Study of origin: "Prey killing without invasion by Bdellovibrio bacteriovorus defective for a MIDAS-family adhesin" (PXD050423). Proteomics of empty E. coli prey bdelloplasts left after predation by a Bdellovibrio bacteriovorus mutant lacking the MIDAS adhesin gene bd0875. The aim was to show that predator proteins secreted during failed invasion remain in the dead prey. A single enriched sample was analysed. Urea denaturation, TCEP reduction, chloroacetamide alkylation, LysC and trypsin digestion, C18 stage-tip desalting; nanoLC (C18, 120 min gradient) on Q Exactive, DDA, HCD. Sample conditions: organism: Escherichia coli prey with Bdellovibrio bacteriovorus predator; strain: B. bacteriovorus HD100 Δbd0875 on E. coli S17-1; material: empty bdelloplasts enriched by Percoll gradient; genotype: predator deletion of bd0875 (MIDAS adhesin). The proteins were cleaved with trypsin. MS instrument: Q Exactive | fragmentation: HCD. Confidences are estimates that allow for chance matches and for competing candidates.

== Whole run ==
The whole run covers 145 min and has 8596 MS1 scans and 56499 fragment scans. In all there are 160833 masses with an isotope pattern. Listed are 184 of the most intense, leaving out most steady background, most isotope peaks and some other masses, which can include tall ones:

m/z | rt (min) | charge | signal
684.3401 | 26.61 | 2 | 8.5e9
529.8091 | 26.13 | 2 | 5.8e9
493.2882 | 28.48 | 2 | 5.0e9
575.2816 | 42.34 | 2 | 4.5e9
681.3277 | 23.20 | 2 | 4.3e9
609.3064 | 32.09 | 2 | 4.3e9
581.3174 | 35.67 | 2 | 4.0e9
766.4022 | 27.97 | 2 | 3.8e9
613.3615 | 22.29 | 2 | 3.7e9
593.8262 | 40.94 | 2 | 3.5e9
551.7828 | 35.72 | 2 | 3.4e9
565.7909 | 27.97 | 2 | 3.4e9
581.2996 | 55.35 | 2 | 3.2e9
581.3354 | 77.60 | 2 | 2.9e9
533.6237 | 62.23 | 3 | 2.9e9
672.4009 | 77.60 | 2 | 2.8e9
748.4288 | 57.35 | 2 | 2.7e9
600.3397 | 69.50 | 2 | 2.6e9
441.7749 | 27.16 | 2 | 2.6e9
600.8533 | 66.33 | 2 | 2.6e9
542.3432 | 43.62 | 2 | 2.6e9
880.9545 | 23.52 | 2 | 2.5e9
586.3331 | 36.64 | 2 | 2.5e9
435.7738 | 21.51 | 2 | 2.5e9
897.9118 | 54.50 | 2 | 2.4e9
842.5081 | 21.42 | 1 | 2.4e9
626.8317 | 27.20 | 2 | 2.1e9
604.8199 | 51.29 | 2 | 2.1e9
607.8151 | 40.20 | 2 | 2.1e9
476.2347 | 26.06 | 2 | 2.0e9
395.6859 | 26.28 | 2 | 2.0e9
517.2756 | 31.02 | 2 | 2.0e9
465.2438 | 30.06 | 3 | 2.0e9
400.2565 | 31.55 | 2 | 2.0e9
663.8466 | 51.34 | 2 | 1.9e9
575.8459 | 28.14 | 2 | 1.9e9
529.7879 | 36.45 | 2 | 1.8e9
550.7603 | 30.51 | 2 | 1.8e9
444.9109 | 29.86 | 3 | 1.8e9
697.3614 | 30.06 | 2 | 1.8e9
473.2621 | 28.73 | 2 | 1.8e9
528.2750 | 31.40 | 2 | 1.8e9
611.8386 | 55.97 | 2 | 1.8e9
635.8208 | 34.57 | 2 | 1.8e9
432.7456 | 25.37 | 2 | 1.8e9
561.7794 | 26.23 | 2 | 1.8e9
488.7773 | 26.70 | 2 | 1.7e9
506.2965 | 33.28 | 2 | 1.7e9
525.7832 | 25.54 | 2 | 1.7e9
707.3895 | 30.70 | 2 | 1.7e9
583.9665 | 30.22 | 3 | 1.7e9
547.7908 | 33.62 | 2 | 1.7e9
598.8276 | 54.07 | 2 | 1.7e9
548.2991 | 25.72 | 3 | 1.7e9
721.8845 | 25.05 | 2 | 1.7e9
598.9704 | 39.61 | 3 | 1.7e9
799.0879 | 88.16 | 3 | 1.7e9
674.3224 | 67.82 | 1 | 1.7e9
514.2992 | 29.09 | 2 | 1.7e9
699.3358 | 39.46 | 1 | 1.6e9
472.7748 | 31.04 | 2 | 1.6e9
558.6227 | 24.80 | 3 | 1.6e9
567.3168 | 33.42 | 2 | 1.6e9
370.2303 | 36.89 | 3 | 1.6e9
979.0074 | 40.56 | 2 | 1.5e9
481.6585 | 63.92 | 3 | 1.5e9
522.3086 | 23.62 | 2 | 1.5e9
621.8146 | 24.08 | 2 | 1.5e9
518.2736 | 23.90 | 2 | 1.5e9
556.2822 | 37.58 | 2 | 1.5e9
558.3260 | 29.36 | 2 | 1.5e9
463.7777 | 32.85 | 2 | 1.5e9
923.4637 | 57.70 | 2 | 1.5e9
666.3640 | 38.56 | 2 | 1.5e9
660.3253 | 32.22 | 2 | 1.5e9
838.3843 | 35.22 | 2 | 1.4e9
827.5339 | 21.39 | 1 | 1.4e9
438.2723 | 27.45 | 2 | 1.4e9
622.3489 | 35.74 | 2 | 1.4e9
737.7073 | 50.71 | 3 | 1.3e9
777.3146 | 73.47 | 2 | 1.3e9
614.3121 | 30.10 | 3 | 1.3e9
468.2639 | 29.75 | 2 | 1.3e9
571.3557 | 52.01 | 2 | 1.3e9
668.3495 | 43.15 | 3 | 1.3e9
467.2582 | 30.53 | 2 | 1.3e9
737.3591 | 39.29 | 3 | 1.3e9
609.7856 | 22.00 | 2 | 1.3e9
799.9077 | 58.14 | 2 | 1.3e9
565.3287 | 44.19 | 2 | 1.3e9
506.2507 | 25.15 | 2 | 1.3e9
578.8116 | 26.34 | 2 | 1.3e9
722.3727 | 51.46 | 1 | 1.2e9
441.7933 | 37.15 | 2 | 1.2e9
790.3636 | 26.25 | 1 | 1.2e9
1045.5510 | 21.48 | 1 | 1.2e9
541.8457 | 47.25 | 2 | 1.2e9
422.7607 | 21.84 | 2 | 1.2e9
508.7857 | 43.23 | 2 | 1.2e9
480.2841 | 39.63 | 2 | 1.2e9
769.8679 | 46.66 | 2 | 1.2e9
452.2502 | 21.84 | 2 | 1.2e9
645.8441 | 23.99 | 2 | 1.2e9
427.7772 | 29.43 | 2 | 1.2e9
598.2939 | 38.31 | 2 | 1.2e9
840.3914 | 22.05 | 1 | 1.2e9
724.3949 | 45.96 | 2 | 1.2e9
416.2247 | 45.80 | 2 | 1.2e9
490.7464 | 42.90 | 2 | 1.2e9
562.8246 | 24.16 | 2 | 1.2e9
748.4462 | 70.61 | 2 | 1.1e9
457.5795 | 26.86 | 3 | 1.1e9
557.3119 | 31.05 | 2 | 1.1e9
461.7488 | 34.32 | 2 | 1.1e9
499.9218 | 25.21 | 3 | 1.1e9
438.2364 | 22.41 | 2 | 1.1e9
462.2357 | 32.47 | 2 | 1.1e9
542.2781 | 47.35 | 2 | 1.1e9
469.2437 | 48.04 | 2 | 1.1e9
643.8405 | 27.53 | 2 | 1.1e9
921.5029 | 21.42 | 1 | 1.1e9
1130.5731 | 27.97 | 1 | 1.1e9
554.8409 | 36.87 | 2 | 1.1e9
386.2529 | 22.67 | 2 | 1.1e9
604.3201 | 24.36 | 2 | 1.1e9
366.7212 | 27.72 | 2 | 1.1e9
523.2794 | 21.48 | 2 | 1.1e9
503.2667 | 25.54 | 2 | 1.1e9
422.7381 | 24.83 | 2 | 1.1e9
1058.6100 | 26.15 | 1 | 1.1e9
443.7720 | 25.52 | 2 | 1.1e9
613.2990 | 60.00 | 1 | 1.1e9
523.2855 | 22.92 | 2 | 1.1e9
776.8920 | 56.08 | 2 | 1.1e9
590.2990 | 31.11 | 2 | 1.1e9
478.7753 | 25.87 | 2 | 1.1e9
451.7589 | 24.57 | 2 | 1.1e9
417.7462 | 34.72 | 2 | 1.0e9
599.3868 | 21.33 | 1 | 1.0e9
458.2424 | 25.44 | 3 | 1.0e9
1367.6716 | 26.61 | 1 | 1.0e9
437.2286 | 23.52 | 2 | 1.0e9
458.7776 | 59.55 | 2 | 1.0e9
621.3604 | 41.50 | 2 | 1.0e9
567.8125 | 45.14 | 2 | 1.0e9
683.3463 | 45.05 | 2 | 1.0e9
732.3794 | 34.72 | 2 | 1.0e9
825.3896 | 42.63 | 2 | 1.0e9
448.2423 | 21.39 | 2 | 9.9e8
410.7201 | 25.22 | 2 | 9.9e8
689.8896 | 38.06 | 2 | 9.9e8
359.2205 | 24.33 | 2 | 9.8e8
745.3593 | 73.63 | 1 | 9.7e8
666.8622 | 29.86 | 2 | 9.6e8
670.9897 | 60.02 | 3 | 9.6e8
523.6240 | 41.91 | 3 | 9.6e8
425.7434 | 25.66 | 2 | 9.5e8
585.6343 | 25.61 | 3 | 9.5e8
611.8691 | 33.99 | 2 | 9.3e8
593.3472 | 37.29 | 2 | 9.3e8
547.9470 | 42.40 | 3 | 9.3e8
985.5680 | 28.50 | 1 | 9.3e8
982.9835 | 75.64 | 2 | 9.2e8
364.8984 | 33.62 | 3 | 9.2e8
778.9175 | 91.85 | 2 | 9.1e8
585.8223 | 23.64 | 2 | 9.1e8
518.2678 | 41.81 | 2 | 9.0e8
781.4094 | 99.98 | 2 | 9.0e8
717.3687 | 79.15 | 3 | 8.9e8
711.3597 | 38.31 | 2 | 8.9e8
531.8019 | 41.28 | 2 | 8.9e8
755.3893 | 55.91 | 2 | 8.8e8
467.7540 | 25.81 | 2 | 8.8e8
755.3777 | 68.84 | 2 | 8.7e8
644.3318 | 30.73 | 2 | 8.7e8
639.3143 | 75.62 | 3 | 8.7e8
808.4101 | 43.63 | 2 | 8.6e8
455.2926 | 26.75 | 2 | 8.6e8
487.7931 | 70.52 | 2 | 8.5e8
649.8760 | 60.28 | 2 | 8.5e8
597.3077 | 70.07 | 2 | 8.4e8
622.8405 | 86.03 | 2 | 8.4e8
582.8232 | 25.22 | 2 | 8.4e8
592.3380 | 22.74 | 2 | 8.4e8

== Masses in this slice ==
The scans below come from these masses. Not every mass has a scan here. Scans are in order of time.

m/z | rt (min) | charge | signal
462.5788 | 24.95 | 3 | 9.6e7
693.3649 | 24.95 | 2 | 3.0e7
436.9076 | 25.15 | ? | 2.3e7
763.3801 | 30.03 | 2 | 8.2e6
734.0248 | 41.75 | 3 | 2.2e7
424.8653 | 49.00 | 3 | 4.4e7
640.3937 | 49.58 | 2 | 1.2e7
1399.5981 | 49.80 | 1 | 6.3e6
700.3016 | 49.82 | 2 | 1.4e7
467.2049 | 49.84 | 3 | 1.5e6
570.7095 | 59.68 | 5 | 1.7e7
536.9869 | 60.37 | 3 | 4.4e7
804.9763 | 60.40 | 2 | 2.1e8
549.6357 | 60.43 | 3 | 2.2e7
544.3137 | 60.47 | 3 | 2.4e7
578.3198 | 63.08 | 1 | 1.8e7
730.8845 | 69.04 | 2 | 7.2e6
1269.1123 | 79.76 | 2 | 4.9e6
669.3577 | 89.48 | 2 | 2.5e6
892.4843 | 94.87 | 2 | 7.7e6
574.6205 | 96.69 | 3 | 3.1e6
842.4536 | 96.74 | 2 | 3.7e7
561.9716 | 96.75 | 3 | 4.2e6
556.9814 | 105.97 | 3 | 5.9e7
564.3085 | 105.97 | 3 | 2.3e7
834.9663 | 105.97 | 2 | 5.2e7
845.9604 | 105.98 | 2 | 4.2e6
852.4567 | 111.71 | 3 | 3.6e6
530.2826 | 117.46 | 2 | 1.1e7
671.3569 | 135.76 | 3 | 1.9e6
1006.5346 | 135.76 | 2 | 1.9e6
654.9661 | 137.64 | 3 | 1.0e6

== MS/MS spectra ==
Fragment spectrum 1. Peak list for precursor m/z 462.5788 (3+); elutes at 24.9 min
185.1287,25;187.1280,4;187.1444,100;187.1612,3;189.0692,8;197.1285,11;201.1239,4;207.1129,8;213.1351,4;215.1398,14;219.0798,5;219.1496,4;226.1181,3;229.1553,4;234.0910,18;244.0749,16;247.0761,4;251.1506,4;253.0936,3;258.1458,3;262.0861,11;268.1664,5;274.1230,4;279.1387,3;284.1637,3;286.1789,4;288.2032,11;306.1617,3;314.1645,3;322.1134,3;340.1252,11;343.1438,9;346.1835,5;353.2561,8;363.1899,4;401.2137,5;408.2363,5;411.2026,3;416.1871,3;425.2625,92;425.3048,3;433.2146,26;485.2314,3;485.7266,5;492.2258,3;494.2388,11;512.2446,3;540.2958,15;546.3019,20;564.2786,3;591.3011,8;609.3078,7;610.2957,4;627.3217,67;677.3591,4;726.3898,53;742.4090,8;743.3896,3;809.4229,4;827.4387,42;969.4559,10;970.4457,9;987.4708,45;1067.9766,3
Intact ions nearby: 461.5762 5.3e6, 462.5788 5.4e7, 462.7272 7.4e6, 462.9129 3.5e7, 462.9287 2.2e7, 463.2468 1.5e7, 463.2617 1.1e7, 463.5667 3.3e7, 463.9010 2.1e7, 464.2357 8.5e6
Best hit: ALTIC(+57.02)TVSDHIR
Estimated probability: 99%
What each peak is:
288.2032 y2
425.2625 y3
213.1351 y3++
627.3217 y5
314.1645 y5++
726.3898 y6
827.4387 y7
987.4708 y8
494.2388 y8++
185.1287 b2
286.1789 b3
408.2363 y3-NH3
609.3078 y5-H2O
610.2957 y5-NH3
809.4229 y7-H2O
969.4559 y8-H2O
970.4457 y8-NH3
485.2314 y8-H2O++
485.7266 y8-NH3++
268.1664 b3-H2O
187.1444 internal LT-CO
197.1285 internal LT-H2O
201.1239 internal TV
215.1398 internal LT
234.0910 internal C(+57.02)T-CO
244.0749 internal C(+57.02)T-H2O
251.1506 internal HI
253.0936 internal DH
262.0861 internal C(+57.02)T
274.1230 internal IC(+57.02)
322.1134 internal SDH-H2O
340.1252 internal SDH
Likely interfering peptide: KGDLTVGAVLSGNR (3+), giving y3 346.1835, y4 433.2146, y5 546.3019, b8 742.4090

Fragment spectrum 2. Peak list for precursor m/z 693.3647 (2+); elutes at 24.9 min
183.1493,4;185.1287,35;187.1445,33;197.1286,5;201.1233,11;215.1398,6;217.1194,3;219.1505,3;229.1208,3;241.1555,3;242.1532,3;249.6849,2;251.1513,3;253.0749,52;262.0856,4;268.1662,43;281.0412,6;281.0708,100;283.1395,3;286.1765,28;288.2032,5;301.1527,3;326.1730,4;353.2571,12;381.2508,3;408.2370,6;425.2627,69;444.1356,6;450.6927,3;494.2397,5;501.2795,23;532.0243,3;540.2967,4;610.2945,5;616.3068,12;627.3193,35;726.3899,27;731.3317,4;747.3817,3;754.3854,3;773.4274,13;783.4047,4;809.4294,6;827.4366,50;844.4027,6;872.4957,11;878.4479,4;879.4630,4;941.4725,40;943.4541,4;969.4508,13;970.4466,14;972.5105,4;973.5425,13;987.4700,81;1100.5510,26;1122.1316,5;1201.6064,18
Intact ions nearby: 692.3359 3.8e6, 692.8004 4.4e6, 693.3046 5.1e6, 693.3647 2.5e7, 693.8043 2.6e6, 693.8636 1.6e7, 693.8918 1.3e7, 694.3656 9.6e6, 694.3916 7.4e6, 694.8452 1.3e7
The same neutral mass as scan 1, at another charge and at about the same time. Recurring here: that scan's b3, y2, y3, y5, y6, y7, y8 and y8++.
Best hit: ALTIC(+57.02)TVSDHIR
Estimated probability: 99%
What each peak is:
288.2032 y2
425.2627 y3
627.3193 y5
726.3899 y6
827.4366 y7
987.4700 y8
494.2397 y8++
1100.5510 y9
1201.6064 y10
185.1287 b2
286.1765 b3
408.2370 y3-NH3
610.2945 y5-NH3
809.4294 y7-H2O
969.4508 y8-H2O
970.4466 y8-NH3
268.1662 b3-H2O
381.2508 b4-H2O
943.4541 b9-H2O
187.1445 internal LT-CO
197.1286 internal LT-H2O
201.1233 internal TV
215.1398 internal LT
251.1513 internal HI
262.0856 internal C(+57.02)T
Likely interfering peptide: KGDLTVGAVLSGNR (2+), giving b3 301.1527, y8 773.4274, y9 872.4957, y10 973.5425

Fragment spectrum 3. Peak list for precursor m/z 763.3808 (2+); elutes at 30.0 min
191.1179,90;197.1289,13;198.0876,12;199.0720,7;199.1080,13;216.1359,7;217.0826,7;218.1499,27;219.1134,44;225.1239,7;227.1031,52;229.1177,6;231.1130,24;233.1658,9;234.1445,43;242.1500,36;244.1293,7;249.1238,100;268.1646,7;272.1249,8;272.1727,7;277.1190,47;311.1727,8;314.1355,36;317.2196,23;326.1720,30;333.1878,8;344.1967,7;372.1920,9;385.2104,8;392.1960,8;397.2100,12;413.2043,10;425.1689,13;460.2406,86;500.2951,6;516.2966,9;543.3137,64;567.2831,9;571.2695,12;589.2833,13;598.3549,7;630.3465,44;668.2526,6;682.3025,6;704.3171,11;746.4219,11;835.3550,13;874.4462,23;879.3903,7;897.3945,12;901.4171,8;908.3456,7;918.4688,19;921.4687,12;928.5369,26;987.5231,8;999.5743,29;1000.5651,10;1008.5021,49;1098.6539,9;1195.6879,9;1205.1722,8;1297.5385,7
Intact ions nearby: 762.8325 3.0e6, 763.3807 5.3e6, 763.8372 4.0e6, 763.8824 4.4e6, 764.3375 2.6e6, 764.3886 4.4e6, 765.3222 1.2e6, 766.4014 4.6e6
Best hit: EFLQSYQSPEVAK
Estimated probability: 90%
Not ruled out: EFIQSYQSPEVAK [5%]
What each peak is (first sequence):
218.1499 y2
317.2196 y3
543.3137 y5
630.3465 y6
921.4687 y8
1008.5021 y9
277.1190 b2
372.1920 b3-H2O
879.3903 b7-NH3
249.1238 a2
314.1355 internal SPE
326.1720 internal PEV
397.2100 internal PEVA
413.2043 internal SPEV

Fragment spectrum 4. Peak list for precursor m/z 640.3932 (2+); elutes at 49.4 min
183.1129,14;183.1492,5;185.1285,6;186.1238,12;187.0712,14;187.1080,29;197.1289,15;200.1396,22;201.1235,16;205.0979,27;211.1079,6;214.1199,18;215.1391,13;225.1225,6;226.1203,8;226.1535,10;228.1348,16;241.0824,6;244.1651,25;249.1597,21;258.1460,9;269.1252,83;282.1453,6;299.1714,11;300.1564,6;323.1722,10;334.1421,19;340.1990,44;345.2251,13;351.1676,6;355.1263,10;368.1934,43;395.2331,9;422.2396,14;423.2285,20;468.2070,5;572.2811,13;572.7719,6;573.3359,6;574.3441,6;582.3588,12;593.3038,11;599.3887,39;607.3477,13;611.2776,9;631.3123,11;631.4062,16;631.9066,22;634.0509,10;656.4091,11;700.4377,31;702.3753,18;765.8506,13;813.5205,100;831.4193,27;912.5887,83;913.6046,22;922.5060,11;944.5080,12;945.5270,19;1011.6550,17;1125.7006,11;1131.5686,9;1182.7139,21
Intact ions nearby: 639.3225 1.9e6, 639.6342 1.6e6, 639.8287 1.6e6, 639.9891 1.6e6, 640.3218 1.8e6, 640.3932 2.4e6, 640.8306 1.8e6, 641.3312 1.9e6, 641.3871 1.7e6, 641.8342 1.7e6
Best hit: PGNVVLTPTILR
Estimated probability: 99%
What each peak is:
599.3887 y5
700.4377 y6
813.5205 y7
912.5887 y8
1011.6550 y9
1125.7006 y10
1182.7139 y11
269.1252 b3
368.1934 b4
582.3588 y5-NH3
351.1676 b4-NH3
340.1990 a4
282.1453 internal TPT-H2O
300.1564 internal TPT

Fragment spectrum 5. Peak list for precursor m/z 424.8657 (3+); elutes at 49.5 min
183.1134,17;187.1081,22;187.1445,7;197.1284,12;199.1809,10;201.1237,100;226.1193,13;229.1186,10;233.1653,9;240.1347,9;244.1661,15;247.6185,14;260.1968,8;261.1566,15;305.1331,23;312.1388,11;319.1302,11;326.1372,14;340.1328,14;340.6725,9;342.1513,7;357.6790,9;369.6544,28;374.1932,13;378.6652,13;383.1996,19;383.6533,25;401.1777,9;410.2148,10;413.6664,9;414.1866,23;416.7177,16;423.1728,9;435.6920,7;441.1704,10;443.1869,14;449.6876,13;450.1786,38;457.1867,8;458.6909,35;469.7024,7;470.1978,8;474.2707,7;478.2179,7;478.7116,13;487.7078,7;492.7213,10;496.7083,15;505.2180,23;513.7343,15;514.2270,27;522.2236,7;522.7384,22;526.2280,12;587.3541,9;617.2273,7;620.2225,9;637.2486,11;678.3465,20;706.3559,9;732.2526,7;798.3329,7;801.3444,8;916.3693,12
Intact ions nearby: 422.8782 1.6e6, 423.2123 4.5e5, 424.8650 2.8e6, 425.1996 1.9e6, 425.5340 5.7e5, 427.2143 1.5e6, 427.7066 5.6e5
Best hit: none found

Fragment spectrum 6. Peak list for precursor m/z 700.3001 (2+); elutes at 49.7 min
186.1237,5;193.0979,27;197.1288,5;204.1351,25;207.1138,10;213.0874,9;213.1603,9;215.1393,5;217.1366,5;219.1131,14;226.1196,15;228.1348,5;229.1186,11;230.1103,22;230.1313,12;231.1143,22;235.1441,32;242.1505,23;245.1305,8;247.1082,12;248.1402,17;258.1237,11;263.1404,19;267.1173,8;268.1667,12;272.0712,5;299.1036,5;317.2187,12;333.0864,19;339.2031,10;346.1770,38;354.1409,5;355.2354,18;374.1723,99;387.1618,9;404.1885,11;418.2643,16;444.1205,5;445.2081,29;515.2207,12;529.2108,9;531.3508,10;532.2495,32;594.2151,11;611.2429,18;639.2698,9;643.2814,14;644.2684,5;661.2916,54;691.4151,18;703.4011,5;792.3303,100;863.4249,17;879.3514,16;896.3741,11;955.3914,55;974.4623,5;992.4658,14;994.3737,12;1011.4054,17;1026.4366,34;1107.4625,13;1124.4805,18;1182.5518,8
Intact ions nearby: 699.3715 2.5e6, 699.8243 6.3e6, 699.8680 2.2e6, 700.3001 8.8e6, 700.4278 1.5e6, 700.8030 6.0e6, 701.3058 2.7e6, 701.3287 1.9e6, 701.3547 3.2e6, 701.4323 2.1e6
Best hit: (-17.03)-QYVAYMEQNDR
Estimated probability: 99%
What each peak is:
404.1885 y3
532.2495 y4
661.2916 y5
792.3303 y6
955.3914 y7
1026.4366 y8
374.1723 b3
445.2081 b4
387.1618 y3-NH3
515.2207 y4-NH3
643.2814 y5-H2O
644.2684 y5-NH3
247.1082 a2
346.1770 a3
235.1441 internal YV-CO
263.1404 internal YV
Likely interfering peptide: GYWEC(+57.02)GDLTLGK (2+), giving y2 204.1351, y3 317.2187, y4 418.2643, y5 531.3508, y7 703.4011, y8 863.4249

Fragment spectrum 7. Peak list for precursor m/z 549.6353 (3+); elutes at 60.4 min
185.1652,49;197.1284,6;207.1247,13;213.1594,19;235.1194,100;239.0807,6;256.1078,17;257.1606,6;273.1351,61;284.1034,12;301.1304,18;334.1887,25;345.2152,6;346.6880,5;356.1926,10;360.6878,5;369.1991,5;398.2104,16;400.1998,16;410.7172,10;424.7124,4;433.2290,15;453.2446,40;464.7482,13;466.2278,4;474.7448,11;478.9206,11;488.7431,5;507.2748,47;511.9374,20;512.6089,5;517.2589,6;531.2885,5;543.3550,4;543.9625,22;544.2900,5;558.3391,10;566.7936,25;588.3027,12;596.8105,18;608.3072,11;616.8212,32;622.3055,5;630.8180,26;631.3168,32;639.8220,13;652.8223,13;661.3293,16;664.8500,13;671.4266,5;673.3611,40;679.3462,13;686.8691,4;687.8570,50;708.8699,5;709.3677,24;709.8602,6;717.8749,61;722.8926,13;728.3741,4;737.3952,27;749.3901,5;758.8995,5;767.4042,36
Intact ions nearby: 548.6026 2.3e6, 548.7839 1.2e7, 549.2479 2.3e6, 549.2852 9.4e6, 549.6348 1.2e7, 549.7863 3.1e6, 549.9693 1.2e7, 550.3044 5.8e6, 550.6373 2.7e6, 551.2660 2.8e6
Best hit: LVLEVQQQLGGGIVR plus a calcium ion in place of two protons (+37.947 Da), site not determined
Estimated probability: 25%
What each peak is:
558.3391 y6
671.4266 y7
661.3293 y12++
717.8749 y13++
478.9206 y13+++
767.4042 y14++
511.9374 y14+++
213.1594 b2
257.1606 y2-NH3
652.8223 y12-NH3++
708.8699 y13-H2O++
709.3677 y13-NH3++
758.8995 y14-NH3++
185.1652 a2
543.9625 p-NH3+++
356.1926 internal VQQ

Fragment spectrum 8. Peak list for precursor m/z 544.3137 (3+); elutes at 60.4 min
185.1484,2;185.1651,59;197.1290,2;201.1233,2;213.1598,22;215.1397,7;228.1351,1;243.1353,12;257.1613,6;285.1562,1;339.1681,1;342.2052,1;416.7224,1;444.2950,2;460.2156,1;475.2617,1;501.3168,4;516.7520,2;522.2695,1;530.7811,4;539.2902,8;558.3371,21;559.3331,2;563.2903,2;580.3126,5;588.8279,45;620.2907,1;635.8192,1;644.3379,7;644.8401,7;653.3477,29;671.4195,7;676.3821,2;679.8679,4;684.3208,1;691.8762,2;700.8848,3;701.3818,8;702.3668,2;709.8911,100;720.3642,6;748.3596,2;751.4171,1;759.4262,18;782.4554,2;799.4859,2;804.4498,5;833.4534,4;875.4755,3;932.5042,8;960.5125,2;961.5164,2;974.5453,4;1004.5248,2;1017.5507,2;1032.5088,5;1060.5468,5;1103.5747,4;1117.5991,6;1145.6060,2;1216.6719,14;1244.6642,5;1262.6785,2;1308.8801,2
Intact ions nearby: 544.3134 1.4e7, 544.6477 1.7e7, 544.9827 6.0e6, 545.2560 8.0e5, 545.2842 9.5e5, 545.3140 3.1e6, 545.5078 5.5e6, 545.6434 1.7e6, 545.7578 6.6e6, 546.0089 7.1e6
Best hit: no peptide assigned

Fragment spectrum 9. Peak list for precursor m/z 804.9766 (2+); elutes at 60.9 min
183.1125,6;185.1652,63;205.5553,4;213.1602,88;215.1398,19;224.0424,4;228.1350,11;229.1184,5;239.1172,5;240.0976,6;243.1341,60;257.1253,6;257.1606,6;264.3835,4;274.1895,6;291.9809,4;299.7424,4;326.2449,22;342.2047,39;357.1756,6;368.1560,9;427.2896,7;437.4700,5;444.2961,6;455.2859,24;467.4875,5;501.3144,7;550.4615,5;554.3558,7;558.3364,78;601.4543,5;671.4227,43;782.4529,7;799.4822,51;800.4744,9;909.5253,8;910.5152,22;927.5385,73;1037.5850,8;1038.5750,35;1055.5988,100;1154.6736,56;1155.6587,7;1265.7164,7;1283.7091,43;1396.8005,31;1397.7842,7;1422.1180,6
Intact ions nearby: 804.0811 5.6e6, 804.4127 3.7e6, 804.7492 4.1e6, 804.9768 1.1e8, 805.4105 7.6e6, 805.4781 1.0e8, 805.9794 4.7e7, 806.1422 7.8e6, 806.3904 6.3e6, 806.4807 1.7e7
Best hit: LVLEVQQQLGGGIVR
Estimated probability: 99%
What each peak is:
274.1895 y2
444.2961 y4
501.3144 y5
558.3364 y6
671.4227 y7
799.4822 y8
927.5385 y9
1055.5988 y10
1154.6736 y11
1283.7091 y12
1396.8005 y13
213.1602 b2
326.2449 b3
455.2859 b4
554.3558 b5
257.1606 y2-NH3
782.4529 y8-NH3
910.5152 y9-NH3
1038.5750 y10-NH3
185.1652 a2
427.2896 a4
215.1398 internal LE-CO
228.1350 internal VQ
229.1184 internal EV
243.1341 internal LE
257.1253 internal QQ
342.2047 internal VLE
357.1756 internal EVQ

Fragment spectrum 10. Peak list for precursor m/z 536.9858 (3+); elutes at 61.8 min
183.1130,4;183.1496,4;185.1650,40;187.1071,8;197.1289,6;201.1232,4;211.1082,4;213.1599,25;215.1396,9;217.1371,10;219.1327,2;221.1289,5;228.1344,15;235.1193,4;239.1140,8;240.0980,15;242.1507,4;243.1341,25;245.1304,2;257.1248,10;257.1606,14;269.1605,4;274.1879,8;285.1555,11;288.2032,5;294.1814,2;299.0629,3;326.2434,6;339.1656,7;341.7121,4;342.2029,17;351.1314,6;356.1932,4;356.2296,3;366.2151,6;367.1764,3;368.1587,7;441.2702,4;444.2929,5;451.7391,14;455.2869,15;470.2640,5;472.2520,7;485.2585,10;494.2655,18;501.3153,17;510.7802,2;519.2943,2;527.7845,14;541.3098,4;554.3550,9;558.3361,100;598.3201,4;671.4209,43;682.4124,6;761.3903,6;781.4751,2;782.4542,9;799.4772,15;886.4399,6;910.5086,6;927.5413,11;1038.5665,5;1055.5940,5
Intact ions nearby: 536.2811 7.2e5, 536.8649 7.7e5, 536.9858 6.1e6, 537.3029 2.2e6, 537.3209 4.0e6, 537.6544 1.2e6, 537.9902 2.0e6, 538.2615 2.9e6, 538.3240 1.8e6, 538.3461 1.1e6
Same neutral mass as scan 9, at another charge. Shared peaks include that scan's y2, y4, y5, y6, y7, y8, y9 and y10.
Best hit: LVLEVQQQLGGGIVR
Estimated probability: 99%
What each peak is:
274.1879 y2
444.2929 y4
501.3153 y5
558.3361 y6
671.4209 y7
799.4772 y8
927.5413 y9
1055.5940 y10
213.1599 b2
326.2434 b3
455.2869 b4
554.3550 b5
682.4124 b6
257.1606 y2-NH3
541.3098 y6-NH3
782.4542 y8-NH3
910.5086 y9-NH3
1038.5665 y10-NH3
185.1650 a2
215.1396 internal LE-CO
228.1344 internal VQ
242.1507 internal QL
243.1341 internal LE
257.1248 internal QQ
285.1555 internal LGGG
342.2029 internal VLE
356.1932 internal VQQ
441.2702 internal VLEV
470.2640 internal LEVQ

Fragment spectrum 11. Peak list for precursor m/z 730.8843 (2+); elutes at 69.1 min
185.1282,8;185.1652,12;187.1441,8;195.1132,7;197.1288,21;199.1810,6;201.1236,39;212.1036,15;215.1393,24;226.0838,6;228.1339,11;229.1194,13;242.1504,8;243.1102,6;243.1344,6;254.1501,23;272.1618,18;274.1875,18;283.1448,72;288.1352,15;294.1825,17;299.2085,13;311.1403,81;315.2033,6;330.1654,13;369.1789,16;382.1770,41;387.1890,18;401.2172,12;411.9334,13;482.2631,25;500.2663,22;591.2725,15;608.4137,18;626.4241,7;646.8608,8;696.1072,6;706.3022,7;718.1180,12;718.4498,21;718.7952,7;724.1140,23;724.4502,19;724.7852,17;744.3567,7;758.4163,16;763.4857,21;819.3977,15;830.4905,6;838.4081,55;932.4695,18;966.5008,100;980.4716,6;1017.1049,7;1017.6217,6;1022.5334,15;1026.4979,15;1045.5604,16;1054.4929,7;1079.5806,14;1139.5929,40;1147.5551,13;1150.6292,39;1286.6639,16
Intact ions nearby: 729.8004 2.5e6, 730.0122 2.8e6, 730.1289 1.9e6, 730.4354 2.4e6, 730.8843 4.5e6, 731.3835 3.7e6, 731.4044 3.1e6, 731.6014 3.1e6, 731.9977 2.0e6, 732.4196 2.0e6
Best hit: TVLTNLLDSDDVR
Estimated probability: 90%
What each peak is:
274.1875 y2
591.2725 y5
706.3022 y6
932.4695 y8
1147.5551 y10
201.1236 b2
1286.6639 b12

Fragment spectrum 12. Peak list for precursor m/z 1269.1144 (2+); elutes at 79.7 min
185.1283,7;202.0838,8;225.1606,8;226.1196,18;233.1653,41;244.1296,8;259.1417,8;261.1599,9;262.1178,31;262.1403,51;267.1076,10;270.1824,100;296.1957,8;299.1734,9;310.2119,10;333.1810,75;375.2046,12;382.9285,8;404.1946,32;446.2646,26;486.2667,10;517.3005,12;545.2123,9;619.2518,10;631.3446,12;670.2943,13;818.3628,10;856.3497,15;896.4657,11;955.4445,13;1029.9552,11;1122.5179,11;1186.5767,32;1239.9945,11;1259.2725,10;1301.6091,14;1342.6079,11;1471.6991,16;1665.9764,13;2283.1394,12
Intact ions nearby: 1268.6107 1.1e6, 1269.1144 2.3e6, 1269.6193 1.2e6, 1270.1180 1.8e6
Best hit: GVLFNSGEFNGLDHEAAFNAIADK with an M+1 precursor
Estimated probability: 90%
What each peak is:
262.1403 y2
333.1810 y3
446.2646 y4
517.3005 y5
631.3446 y6
1186.5767 y11
1301.6091 y12
1471.6991 y14
270.1824 b3
1122.5179 b11
244.1296 y2-H2O
185.1283 internal AI
202.0838 internal NS
233.1653 internal LF-CO
261.1599 internal LF
262.1178 internal FN
267.1076 internal HE
299.1734 internal NAI
375.2046 internal LFN
404.1946 internal AAFN

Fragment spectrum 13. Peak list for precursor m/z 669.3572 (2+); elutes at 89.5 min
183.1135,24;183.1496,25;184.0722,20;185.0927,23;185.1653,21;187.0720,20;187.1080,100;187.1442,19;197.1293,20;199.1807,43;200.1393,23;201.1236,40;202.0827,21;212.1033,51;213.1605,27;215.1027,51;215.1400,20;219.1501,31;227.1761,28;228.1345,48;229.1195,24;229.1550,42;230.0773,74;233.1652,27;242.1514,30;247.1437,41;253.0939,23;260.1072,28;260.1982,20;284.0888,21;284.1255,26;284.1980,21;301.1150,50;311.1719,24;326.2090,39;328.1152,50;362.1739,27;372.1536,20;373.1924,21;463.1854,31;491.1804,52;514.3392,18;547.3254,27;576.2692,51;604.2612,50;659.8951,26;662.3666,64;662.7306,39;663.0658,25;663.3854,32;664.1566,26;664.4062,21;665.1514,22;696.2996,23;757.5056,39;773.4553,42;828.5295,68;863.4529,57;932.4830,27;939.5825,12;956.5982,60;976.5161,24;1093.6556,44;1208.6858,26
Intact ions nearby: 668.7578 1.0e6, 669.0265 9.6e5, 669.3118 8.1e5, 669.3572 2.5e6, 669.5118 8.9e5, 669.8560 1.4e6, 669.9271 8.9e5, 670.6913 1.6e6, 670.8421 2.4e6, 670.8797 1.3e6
Best hit: DVFLPDDYLIK
Estimated probability: 40%
What each peak is:
260.1982 y2
863.4529 y7
215.1027 b2
362.1739 b3
187.1080 a2

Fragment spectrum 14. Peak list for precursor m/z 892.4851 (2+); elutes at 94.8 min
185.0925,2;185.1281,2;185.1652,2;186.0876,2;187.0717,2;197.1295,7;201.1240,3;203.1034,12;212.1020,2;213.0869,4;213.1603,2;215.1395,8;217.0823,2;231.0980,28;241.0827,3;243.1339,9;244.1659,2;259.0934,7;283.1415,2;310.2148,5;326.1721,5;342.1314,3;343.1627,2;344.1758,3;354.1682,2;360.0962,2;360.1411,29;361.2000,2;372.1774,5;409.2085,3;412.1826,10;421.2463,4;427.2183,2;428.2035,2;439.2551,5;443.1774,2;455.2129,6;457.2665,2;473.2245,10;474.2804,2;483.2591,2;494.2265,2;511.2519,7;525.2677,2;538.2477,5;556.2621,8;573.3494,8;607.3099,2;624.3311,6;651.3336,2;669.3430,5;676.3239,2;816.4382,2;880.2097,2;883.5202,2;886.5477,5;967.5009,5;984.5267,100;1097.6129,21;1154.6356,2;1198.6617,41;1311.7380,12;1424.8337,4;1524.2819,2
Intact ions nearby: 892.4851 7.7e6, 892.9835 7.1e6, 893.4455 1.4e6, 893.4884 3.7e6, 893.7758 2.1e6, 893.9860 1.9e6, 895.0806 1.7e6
Best hit: TEELLTLPANEVLWR
Estimated probability: 99%
What each peak is:
361.2000 y2
474.2804 y3
573.3494 y4
816.4382 y6
984.5267 y8
1097.6129 y9
1198.6617 y10
1311.7380 y11
1424.8337 y12
231.0980 b2
360.1411 b3
473.2245 b4
344.1758 y2-NH3
967.5009 y8-NH3
213.0869 b2-H2O
342.1314 b3-H2O
455.2129 b4-H2O
669.3430 b6-H2O
203.1034 a2
185.1652 internal VL-CO
186.0876 internal AN
197.1295 internal LT-H2O
213.1603 internal VL
215.1395 internal LT
241.0827 internal EE-H2O
243.1339 internal EL
259.0934 internal EE
283.1415 internal PAN
343.1627 internal NEV
354.1682 internal EEL-H2O
372.1774 internal EEL
412.1826 internal PANE
457.2665 internal ELLT
511.2519 internal PANEV

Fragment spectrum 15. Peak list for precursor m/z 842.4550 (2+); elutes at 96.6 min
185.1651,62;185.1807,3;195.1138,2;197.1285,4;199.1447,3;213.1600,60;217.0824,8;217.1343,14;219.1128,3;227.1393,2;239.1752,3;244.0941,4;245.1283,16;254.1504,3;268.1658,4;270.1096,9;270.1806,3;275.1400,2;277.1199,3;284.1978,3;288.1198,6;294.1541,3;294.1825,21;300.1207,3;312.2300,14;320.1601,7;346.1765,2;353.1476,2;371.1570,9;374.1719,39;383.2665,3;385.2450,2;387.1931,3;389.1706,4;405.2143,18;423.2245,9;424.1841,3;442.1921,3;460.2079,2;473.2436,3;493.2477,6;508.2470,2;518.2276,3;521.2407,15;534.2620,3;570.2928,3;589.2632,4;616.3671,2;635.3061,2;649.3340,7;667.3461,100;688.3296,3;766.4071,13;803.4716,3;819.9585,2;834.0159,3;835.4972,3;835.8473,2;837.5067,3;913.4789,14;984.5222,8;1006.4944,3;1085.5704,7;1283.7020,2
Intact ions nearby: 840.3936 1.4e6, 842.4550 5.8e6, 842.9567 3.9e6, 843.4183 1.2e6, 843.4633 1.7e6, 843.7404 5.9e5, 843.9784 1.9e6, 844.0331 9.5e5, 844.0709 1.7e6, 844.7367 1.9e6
Best hit: LVVATDTAFVPFEFK
Estimated probability: 99%
What each peak is:
294.1825 y2
423.2245 y3
570.2928 y4
667.3461 y5
766.4071 y6
913.4789 y7
984.5222 y8
1085.5704 y9
213.1600 b2
312.2300 b3
383.2665 b4
405.2143 y3-H2O
649.3340 y5-H2O
185.1651 a2
197.1285 internal VP
199.1447 internal VV
217.0824 internal TD
217.1343 internal PF-CO
219.1128 internal AF
245.1283 internal PF
270.1096 internal ATD-H2O
270.1806 internal VVA
277.1199 internal FE
288.1198 internal ATD
320.1601 internal TAF
374.1719 internal PFE
389.1706 internal ATDT
424.1841 internal FEF
473.2436 internal VPFE
521.2407 internal PFEF

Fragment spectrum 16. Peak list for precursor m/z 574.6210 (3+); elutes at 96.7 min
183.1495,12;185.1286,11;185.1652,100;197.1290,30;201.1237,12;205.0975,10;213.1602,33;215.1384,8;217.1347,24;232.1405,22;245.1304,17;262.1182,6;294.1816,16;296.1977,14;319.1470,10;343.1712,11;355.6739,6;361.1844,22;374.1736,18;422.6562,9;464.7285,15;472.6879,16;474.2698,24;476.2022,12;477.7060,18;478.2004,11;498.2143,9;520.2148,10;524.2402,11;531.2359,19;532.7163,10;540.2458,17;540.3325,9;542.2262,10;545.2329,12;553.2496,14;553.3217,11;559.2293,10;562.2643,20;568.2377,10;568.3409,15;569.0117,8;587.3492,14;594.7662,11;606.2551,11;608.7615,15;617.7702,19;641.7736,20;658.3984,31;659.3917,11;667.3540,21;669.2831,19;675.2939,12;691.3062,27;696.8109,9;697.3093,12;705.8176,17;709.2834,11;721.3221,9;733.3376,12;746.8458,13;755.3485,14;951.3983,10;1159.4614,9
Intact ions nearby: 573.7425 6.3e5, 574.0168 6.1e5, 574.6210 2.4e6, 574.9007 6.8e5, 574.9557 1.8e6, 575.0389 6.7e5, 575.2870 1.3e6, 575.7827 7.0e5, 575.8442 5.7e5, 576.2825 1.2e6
Best hit: unassigned

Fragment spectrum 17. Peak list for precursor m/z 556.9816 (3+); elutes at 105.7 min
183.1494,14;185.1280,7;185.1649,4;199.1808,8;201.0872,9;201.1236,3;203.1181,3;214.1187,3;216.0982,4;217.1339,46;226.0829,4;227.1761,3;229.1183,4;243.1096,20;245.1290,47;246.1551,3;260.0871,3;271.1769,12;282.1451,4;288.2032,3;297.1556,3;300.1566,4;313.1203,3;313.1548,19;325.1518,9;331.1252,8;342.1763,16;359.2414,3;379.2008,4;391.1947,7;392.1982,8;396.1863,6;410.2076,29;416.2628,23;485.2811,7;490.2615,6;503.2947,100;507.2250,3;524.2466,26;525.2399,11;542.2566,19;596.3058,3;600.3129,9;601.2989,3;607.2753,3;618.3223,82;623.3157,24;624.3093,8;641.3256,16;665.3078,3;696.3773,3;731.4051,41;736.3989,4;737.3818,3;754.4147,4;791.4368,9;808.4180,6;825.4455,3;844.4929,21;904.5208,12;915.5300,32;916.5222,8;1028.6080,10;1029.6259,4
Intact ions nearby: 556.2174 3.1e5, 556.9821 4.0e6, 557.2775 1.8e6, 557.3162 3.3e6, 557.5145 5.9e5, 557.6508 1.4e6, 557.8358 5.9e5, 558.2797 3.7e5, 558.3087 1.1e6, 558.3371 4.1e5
Best hit: EAVNQVIALLDSGALR
Estimated probability: 99%
What each peak is:
288.2032 y2
359.2414 y3
416.2628 y4
503.2947 y5
618.3223 y6
731.4051 y7
844.4929 y8
915.5300 y9
1028.6080 y10
201.0872 b2
300.1566 b3
542.2566 b5
641.3256 b6
754.4147 b7
825.4455 b8
271.1769 y2-NH3
485.2811 y5-H2O
600.3129 y6-H2O
601.2989 y6-NH3
282.1451 b3-H2O
396.1863 b4-H2O
524.2466 b5-H2O
623.3157 b6-H2O
736.3989 b7-H2O
737.3818 b7-NH3
808.4180 b8-NH3
185.1280 internal IA
199.1808 internal LL-CO
201.1236 internal LD-CO
214.1187 internal VN
216.0982 internal SGA
227.1761 internal LL
229.1183 internal LD
243.1096 internal NQ
260.0871 internal DSG
331.1252 internal DSGA
342.1763 internal VNQ

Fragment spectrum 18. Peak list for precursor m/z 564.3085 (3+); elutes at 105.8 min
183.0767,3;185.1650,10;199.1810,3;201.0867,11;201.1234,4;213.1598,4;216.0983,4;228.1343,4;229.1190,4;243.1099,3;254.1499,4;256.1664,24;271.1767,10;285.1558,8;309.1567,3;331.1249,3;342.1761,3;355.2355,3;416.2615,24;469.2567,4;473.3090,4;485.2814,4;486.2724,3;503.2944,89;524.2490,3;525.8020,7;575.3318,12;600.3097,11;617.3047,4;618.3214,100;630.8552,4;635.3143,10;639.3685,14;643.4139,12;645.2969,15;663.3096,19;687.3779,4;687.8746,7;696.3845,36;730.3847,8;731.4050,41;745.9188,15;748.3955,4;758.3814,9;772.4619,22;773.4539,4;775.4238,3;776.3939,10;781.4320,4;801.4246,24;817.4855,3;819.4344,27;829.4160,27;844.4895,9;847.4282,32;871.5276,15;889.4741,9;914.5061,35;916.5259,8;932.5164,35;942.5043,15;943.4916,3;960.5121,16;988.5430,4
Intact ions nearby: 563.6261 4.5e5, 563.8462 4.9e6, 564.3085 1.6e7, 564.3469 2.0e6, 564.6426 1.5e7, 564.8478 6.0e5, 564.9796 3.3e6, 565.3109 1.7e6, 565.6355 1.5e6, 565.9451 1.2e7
Best hit: none found

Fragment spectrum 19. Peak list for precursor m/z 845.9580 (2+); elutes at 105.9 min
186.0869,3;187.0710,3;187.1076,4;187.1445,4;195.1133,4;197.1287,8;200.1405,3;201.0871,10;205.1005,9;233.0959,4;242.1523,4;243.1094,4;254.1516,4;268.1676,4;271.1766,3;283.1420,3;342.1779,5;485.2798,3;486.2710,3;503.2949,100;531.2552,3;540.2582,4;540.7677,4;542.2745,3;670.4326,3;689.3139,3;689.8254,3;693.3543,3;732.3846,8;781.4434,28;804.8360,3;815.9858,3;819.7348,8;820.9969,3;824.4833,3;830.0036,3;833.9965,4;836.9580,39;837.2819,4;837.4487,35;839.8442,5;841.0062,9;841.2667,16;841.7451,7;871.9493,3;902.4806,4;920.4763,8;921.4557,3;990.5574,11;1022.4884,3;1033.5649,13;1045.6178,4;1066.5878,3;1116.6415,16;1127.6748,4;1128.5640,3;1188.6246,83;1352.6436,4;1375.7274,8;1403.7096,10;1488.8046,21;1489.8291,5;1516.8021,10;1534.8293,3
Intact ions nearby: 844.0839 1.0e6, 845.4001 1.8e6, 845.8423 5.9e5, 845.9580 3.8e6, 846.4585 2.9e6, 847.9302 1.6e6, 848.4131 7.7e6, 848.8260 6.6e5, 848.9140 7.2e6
Best hit: none found

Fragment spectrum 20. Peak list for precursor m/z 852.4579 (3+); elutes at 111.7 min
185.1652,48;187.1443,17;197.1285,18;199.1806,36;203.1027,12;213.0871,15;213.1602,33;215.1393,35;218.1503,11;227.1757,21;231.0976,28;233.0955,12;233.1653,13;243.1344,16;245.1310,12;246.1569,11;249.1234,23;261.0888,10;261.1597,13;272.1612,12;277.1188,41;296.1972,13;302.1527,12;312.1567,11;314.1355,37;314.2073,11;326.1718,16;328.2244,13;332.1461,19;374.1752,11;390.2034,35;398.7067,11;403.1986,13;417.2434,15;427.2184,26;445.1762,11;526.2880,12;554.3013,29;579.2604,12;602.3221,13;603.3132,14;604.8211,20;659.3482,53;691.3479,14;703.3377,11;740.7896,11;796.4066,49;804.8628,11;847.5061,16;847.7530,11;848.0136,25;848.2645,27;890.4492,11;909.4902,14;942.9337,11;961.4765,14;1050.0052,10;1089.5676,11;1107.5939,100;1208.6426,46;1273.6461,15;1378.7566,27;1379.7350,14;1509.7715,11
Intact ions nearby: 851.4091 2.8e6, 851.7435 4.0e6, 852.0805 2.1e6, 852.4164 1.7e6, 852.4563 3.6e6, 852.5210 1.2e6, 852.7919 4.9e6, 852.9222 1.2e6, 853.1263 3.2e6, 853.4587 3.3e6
Best hit: VLTETIFELMGITPTLHGGQAQAK
Estimated probability: 99%
What each peak is:
218.1503 y2
417.2434 y4
602.3221 y6
659.3482 y7
796.4066 y8
398.7067 y8++
909.4902 y9
1107.5939 y11
554.3013 y11++
1208.6426 y12
604.8211 y12++
1378.7566 y14
1509.7715 y15
213.1602 b2
314.2073 b3
1089.5676 y11-H2O
296.1972 b3-H2O
526.2880 b5-H2O
185.1652 a2
187.1443 internal LT-CO
197.1285 internal LT-H2O
203.1027 internal TE-CO
213.0871 internal TE-H2O
215.1393 internal LT
231.0976 internal TE
233.1653 internal IF-CO
243.1344 internal EL
245.1310 internal LM
249.1234 internal FE-CO
261.1597 internal IF
272.1612 internal GIT
277.1188 internal FE
302.1527 internal LMG
314.1355 internal TET-H2O
332.1461 internal TET
374.1752 internal ELM
390.2034 internal IFE
403.1986 internal MGIT

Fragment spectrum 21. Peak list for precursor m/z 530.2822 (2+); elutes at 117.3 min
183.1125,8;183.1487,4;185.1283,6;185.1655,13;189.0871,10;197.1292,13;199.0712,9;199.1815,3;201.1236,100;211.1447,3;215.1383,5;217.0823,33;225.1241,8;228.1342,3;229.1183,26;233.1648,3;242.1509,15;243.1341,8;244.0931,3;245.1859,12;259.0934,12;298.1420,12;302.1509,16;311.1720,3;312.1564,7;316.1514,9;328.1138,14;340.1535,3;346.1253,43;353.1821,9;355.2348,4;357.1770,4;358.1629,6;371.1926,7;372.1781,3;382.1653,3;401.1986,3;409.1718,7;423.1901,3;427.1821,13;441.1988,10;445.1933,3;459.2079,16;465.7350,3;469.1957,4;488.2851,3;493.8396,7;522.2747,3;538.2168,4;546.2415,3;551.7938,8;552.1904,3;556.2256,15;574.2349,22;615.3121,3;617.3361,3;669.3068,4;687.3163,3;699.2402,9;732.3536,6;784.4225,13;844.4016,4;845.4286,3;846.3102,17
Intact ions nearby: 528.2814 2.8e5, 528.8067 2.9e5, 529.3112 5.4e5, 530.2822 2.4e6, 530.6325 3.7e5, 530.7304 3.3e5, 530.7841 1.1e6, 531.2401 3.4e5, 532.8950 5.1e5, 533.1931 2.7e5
Best hit: DLSEELQIL
Estimated probability: 99%
What each peak is:
245.1859 y2
229.1183 b2
316.1514 b3
445.1933 b4
574.2349 b5
687.3163 b6
355.2348 y3-H2O
298.1420 b3-H2O
427.1821 b4-H2O
556.2256 b5-H2O
669.3068 b6-H2O
201.1236 a2
546.2415 a5
328.1138 internal SEE-H2O
346.1253 internal SEE
353.1821 internal ELQ-H2O
371.1926 internal ELQ
372.1781 internal EEL
459.2079 internal LSEE

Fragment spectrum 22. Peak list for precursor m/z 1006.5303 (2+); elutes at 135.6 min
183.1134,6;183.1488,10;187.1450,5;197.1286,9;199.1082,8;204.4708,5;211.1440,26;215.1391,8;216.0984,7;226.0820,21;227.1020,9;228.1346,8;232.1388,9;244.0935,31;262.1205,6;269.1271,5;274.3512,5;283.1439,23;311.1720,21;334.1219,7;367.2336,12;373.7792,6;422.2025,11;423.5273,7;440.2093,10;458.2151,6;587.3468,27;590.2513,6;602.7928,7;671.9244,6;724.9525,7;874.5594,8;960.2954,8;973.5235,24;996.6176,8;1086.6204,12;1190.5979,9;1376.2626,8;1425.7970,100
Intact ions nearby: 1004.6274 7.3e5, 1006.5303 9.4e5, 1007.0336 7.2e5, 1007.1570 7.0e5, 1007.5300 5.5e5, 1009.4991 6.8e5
Best hit: ENITEPEILASLDELIGR
Estimated probability: 90%
What each peak is:
232.1388 y2
587.3468 y5
973.5235 y9
1086.6204 y10
1425.7970 y13
244.0935 b2
226.0820 b2-H2O
440.2093 b4-H2O
216.0984 a2
187.1450 internal IT-CO
197.1286 internal IT-H2O
199.1082 internal EP-CO
215.1391 internal IT
227.1020 internal EP
228.1346 internal NI

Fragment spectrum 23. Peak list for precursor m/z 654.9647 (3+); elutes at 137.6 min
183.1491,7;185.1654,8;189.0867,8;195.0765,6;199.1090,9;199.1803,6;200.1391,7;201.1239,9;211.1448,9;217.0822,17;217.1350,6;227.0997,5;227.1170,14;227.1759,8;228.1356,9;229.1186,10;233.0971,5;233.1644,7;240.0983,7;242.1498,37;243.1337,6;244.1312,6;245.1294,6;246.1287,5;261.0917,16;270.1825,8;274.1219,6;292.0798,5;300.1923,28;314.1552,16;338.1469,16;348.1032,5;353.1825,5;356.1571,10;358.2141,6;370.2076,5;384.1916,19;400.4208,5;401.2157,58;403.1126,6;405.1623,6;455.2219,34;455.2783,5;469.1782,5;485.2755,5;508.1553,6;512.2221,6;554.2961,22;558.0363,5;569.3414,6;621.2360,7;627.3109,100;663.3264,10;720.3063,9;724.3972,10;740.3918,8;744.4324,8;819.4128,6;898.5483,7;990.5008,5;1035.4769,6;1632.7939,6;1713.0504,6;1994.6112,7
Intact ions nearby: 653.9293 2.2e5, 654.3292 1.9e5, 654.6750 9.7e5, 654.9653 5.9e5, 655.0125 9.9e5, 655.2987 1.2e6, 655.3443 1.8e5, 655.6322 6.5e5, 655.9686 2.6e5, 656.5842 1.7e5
Best hit: SEMC(+57.02)LVMEQMGLVVEAH
Estimated probability: 99%
What each peak is:
227.1170 y2
356.1571 y3
455.2219 y4
554.2961 y5
724.3972 y7
217.0822 b2
508.1553 b4
621.2360 b5
720.3063 b6
338.1469 y3-H2O
663.3264 y12-NH3++
189.0867 a2
270.1825 internal GLV
405.1623 internal MC(+57.02)L

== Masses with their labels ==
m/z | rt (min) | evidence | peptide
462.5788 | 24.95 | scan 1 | ALTIC(+57.02)TVSDHIR
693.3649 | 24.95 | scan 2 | ALTIC(+57.02)TVSDHIR
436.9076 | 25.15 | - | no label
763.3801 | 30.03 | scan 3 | EFLQSYQSPEVAK
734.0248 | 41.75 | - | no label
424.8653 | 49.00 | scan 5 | no label
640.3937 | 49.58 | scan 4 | PGNVVLTPTILR
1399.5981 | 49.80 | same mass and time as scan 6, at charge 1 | (-17.03)-QYVAYMEQNDR
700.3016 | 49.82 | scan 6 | (-17.03)-QYVAYMEQNDR
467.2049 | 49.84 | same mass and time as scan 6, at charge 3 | (-17.03)-QYVAYMEQNDR
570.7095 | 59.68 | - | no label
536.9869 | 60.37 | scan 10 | LVLEVQQQLGGGIVR
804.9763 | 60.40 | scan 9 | LVLEVQQQLGGGIVR
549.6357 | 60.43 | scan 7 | LVLEVQQQLGGGIVR + a calcium ion in place of two protons (+37.947 Da) (site open) (only a guess)
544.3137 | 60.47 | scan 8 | no label
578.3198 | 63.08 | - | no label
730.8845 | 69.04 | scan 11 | TVLTNLLDSDDVR
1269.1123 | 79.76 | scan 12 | GVLFNSGEFNGLDHEAAFNAIADK with an M+1 precursor
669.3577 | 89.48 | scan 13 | DVFLPDDYLIK (only a guess)
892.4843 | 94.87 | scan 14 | TEELLTLPANEVLWR
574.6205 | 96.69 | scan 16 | no label
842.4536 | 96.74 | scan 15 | LVVATDTAFVPFEFK
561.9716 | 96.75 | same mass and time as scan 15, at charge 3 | LVVATDTAFVPFEFK
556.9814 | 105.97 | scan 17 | EAVNQVIALLDSGALR
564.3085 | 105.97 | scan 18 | no label
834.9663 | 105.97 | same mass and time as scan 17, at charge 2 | EAVNQVIALLDSGALR
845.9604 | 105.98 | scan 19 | no label
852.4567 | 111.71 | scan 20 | VLTETIFELMGITPTLHGGQAQAK
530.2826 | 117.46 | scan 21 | DLSEELQIL
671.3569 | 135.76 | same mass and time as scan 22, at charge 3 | ENITEPEILASLDELIGR
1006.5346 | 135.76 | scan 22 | ENITEPEILASLDELIGR
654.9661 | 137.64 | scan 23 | SEMC(+57.02)LVMEQMGLVVEAH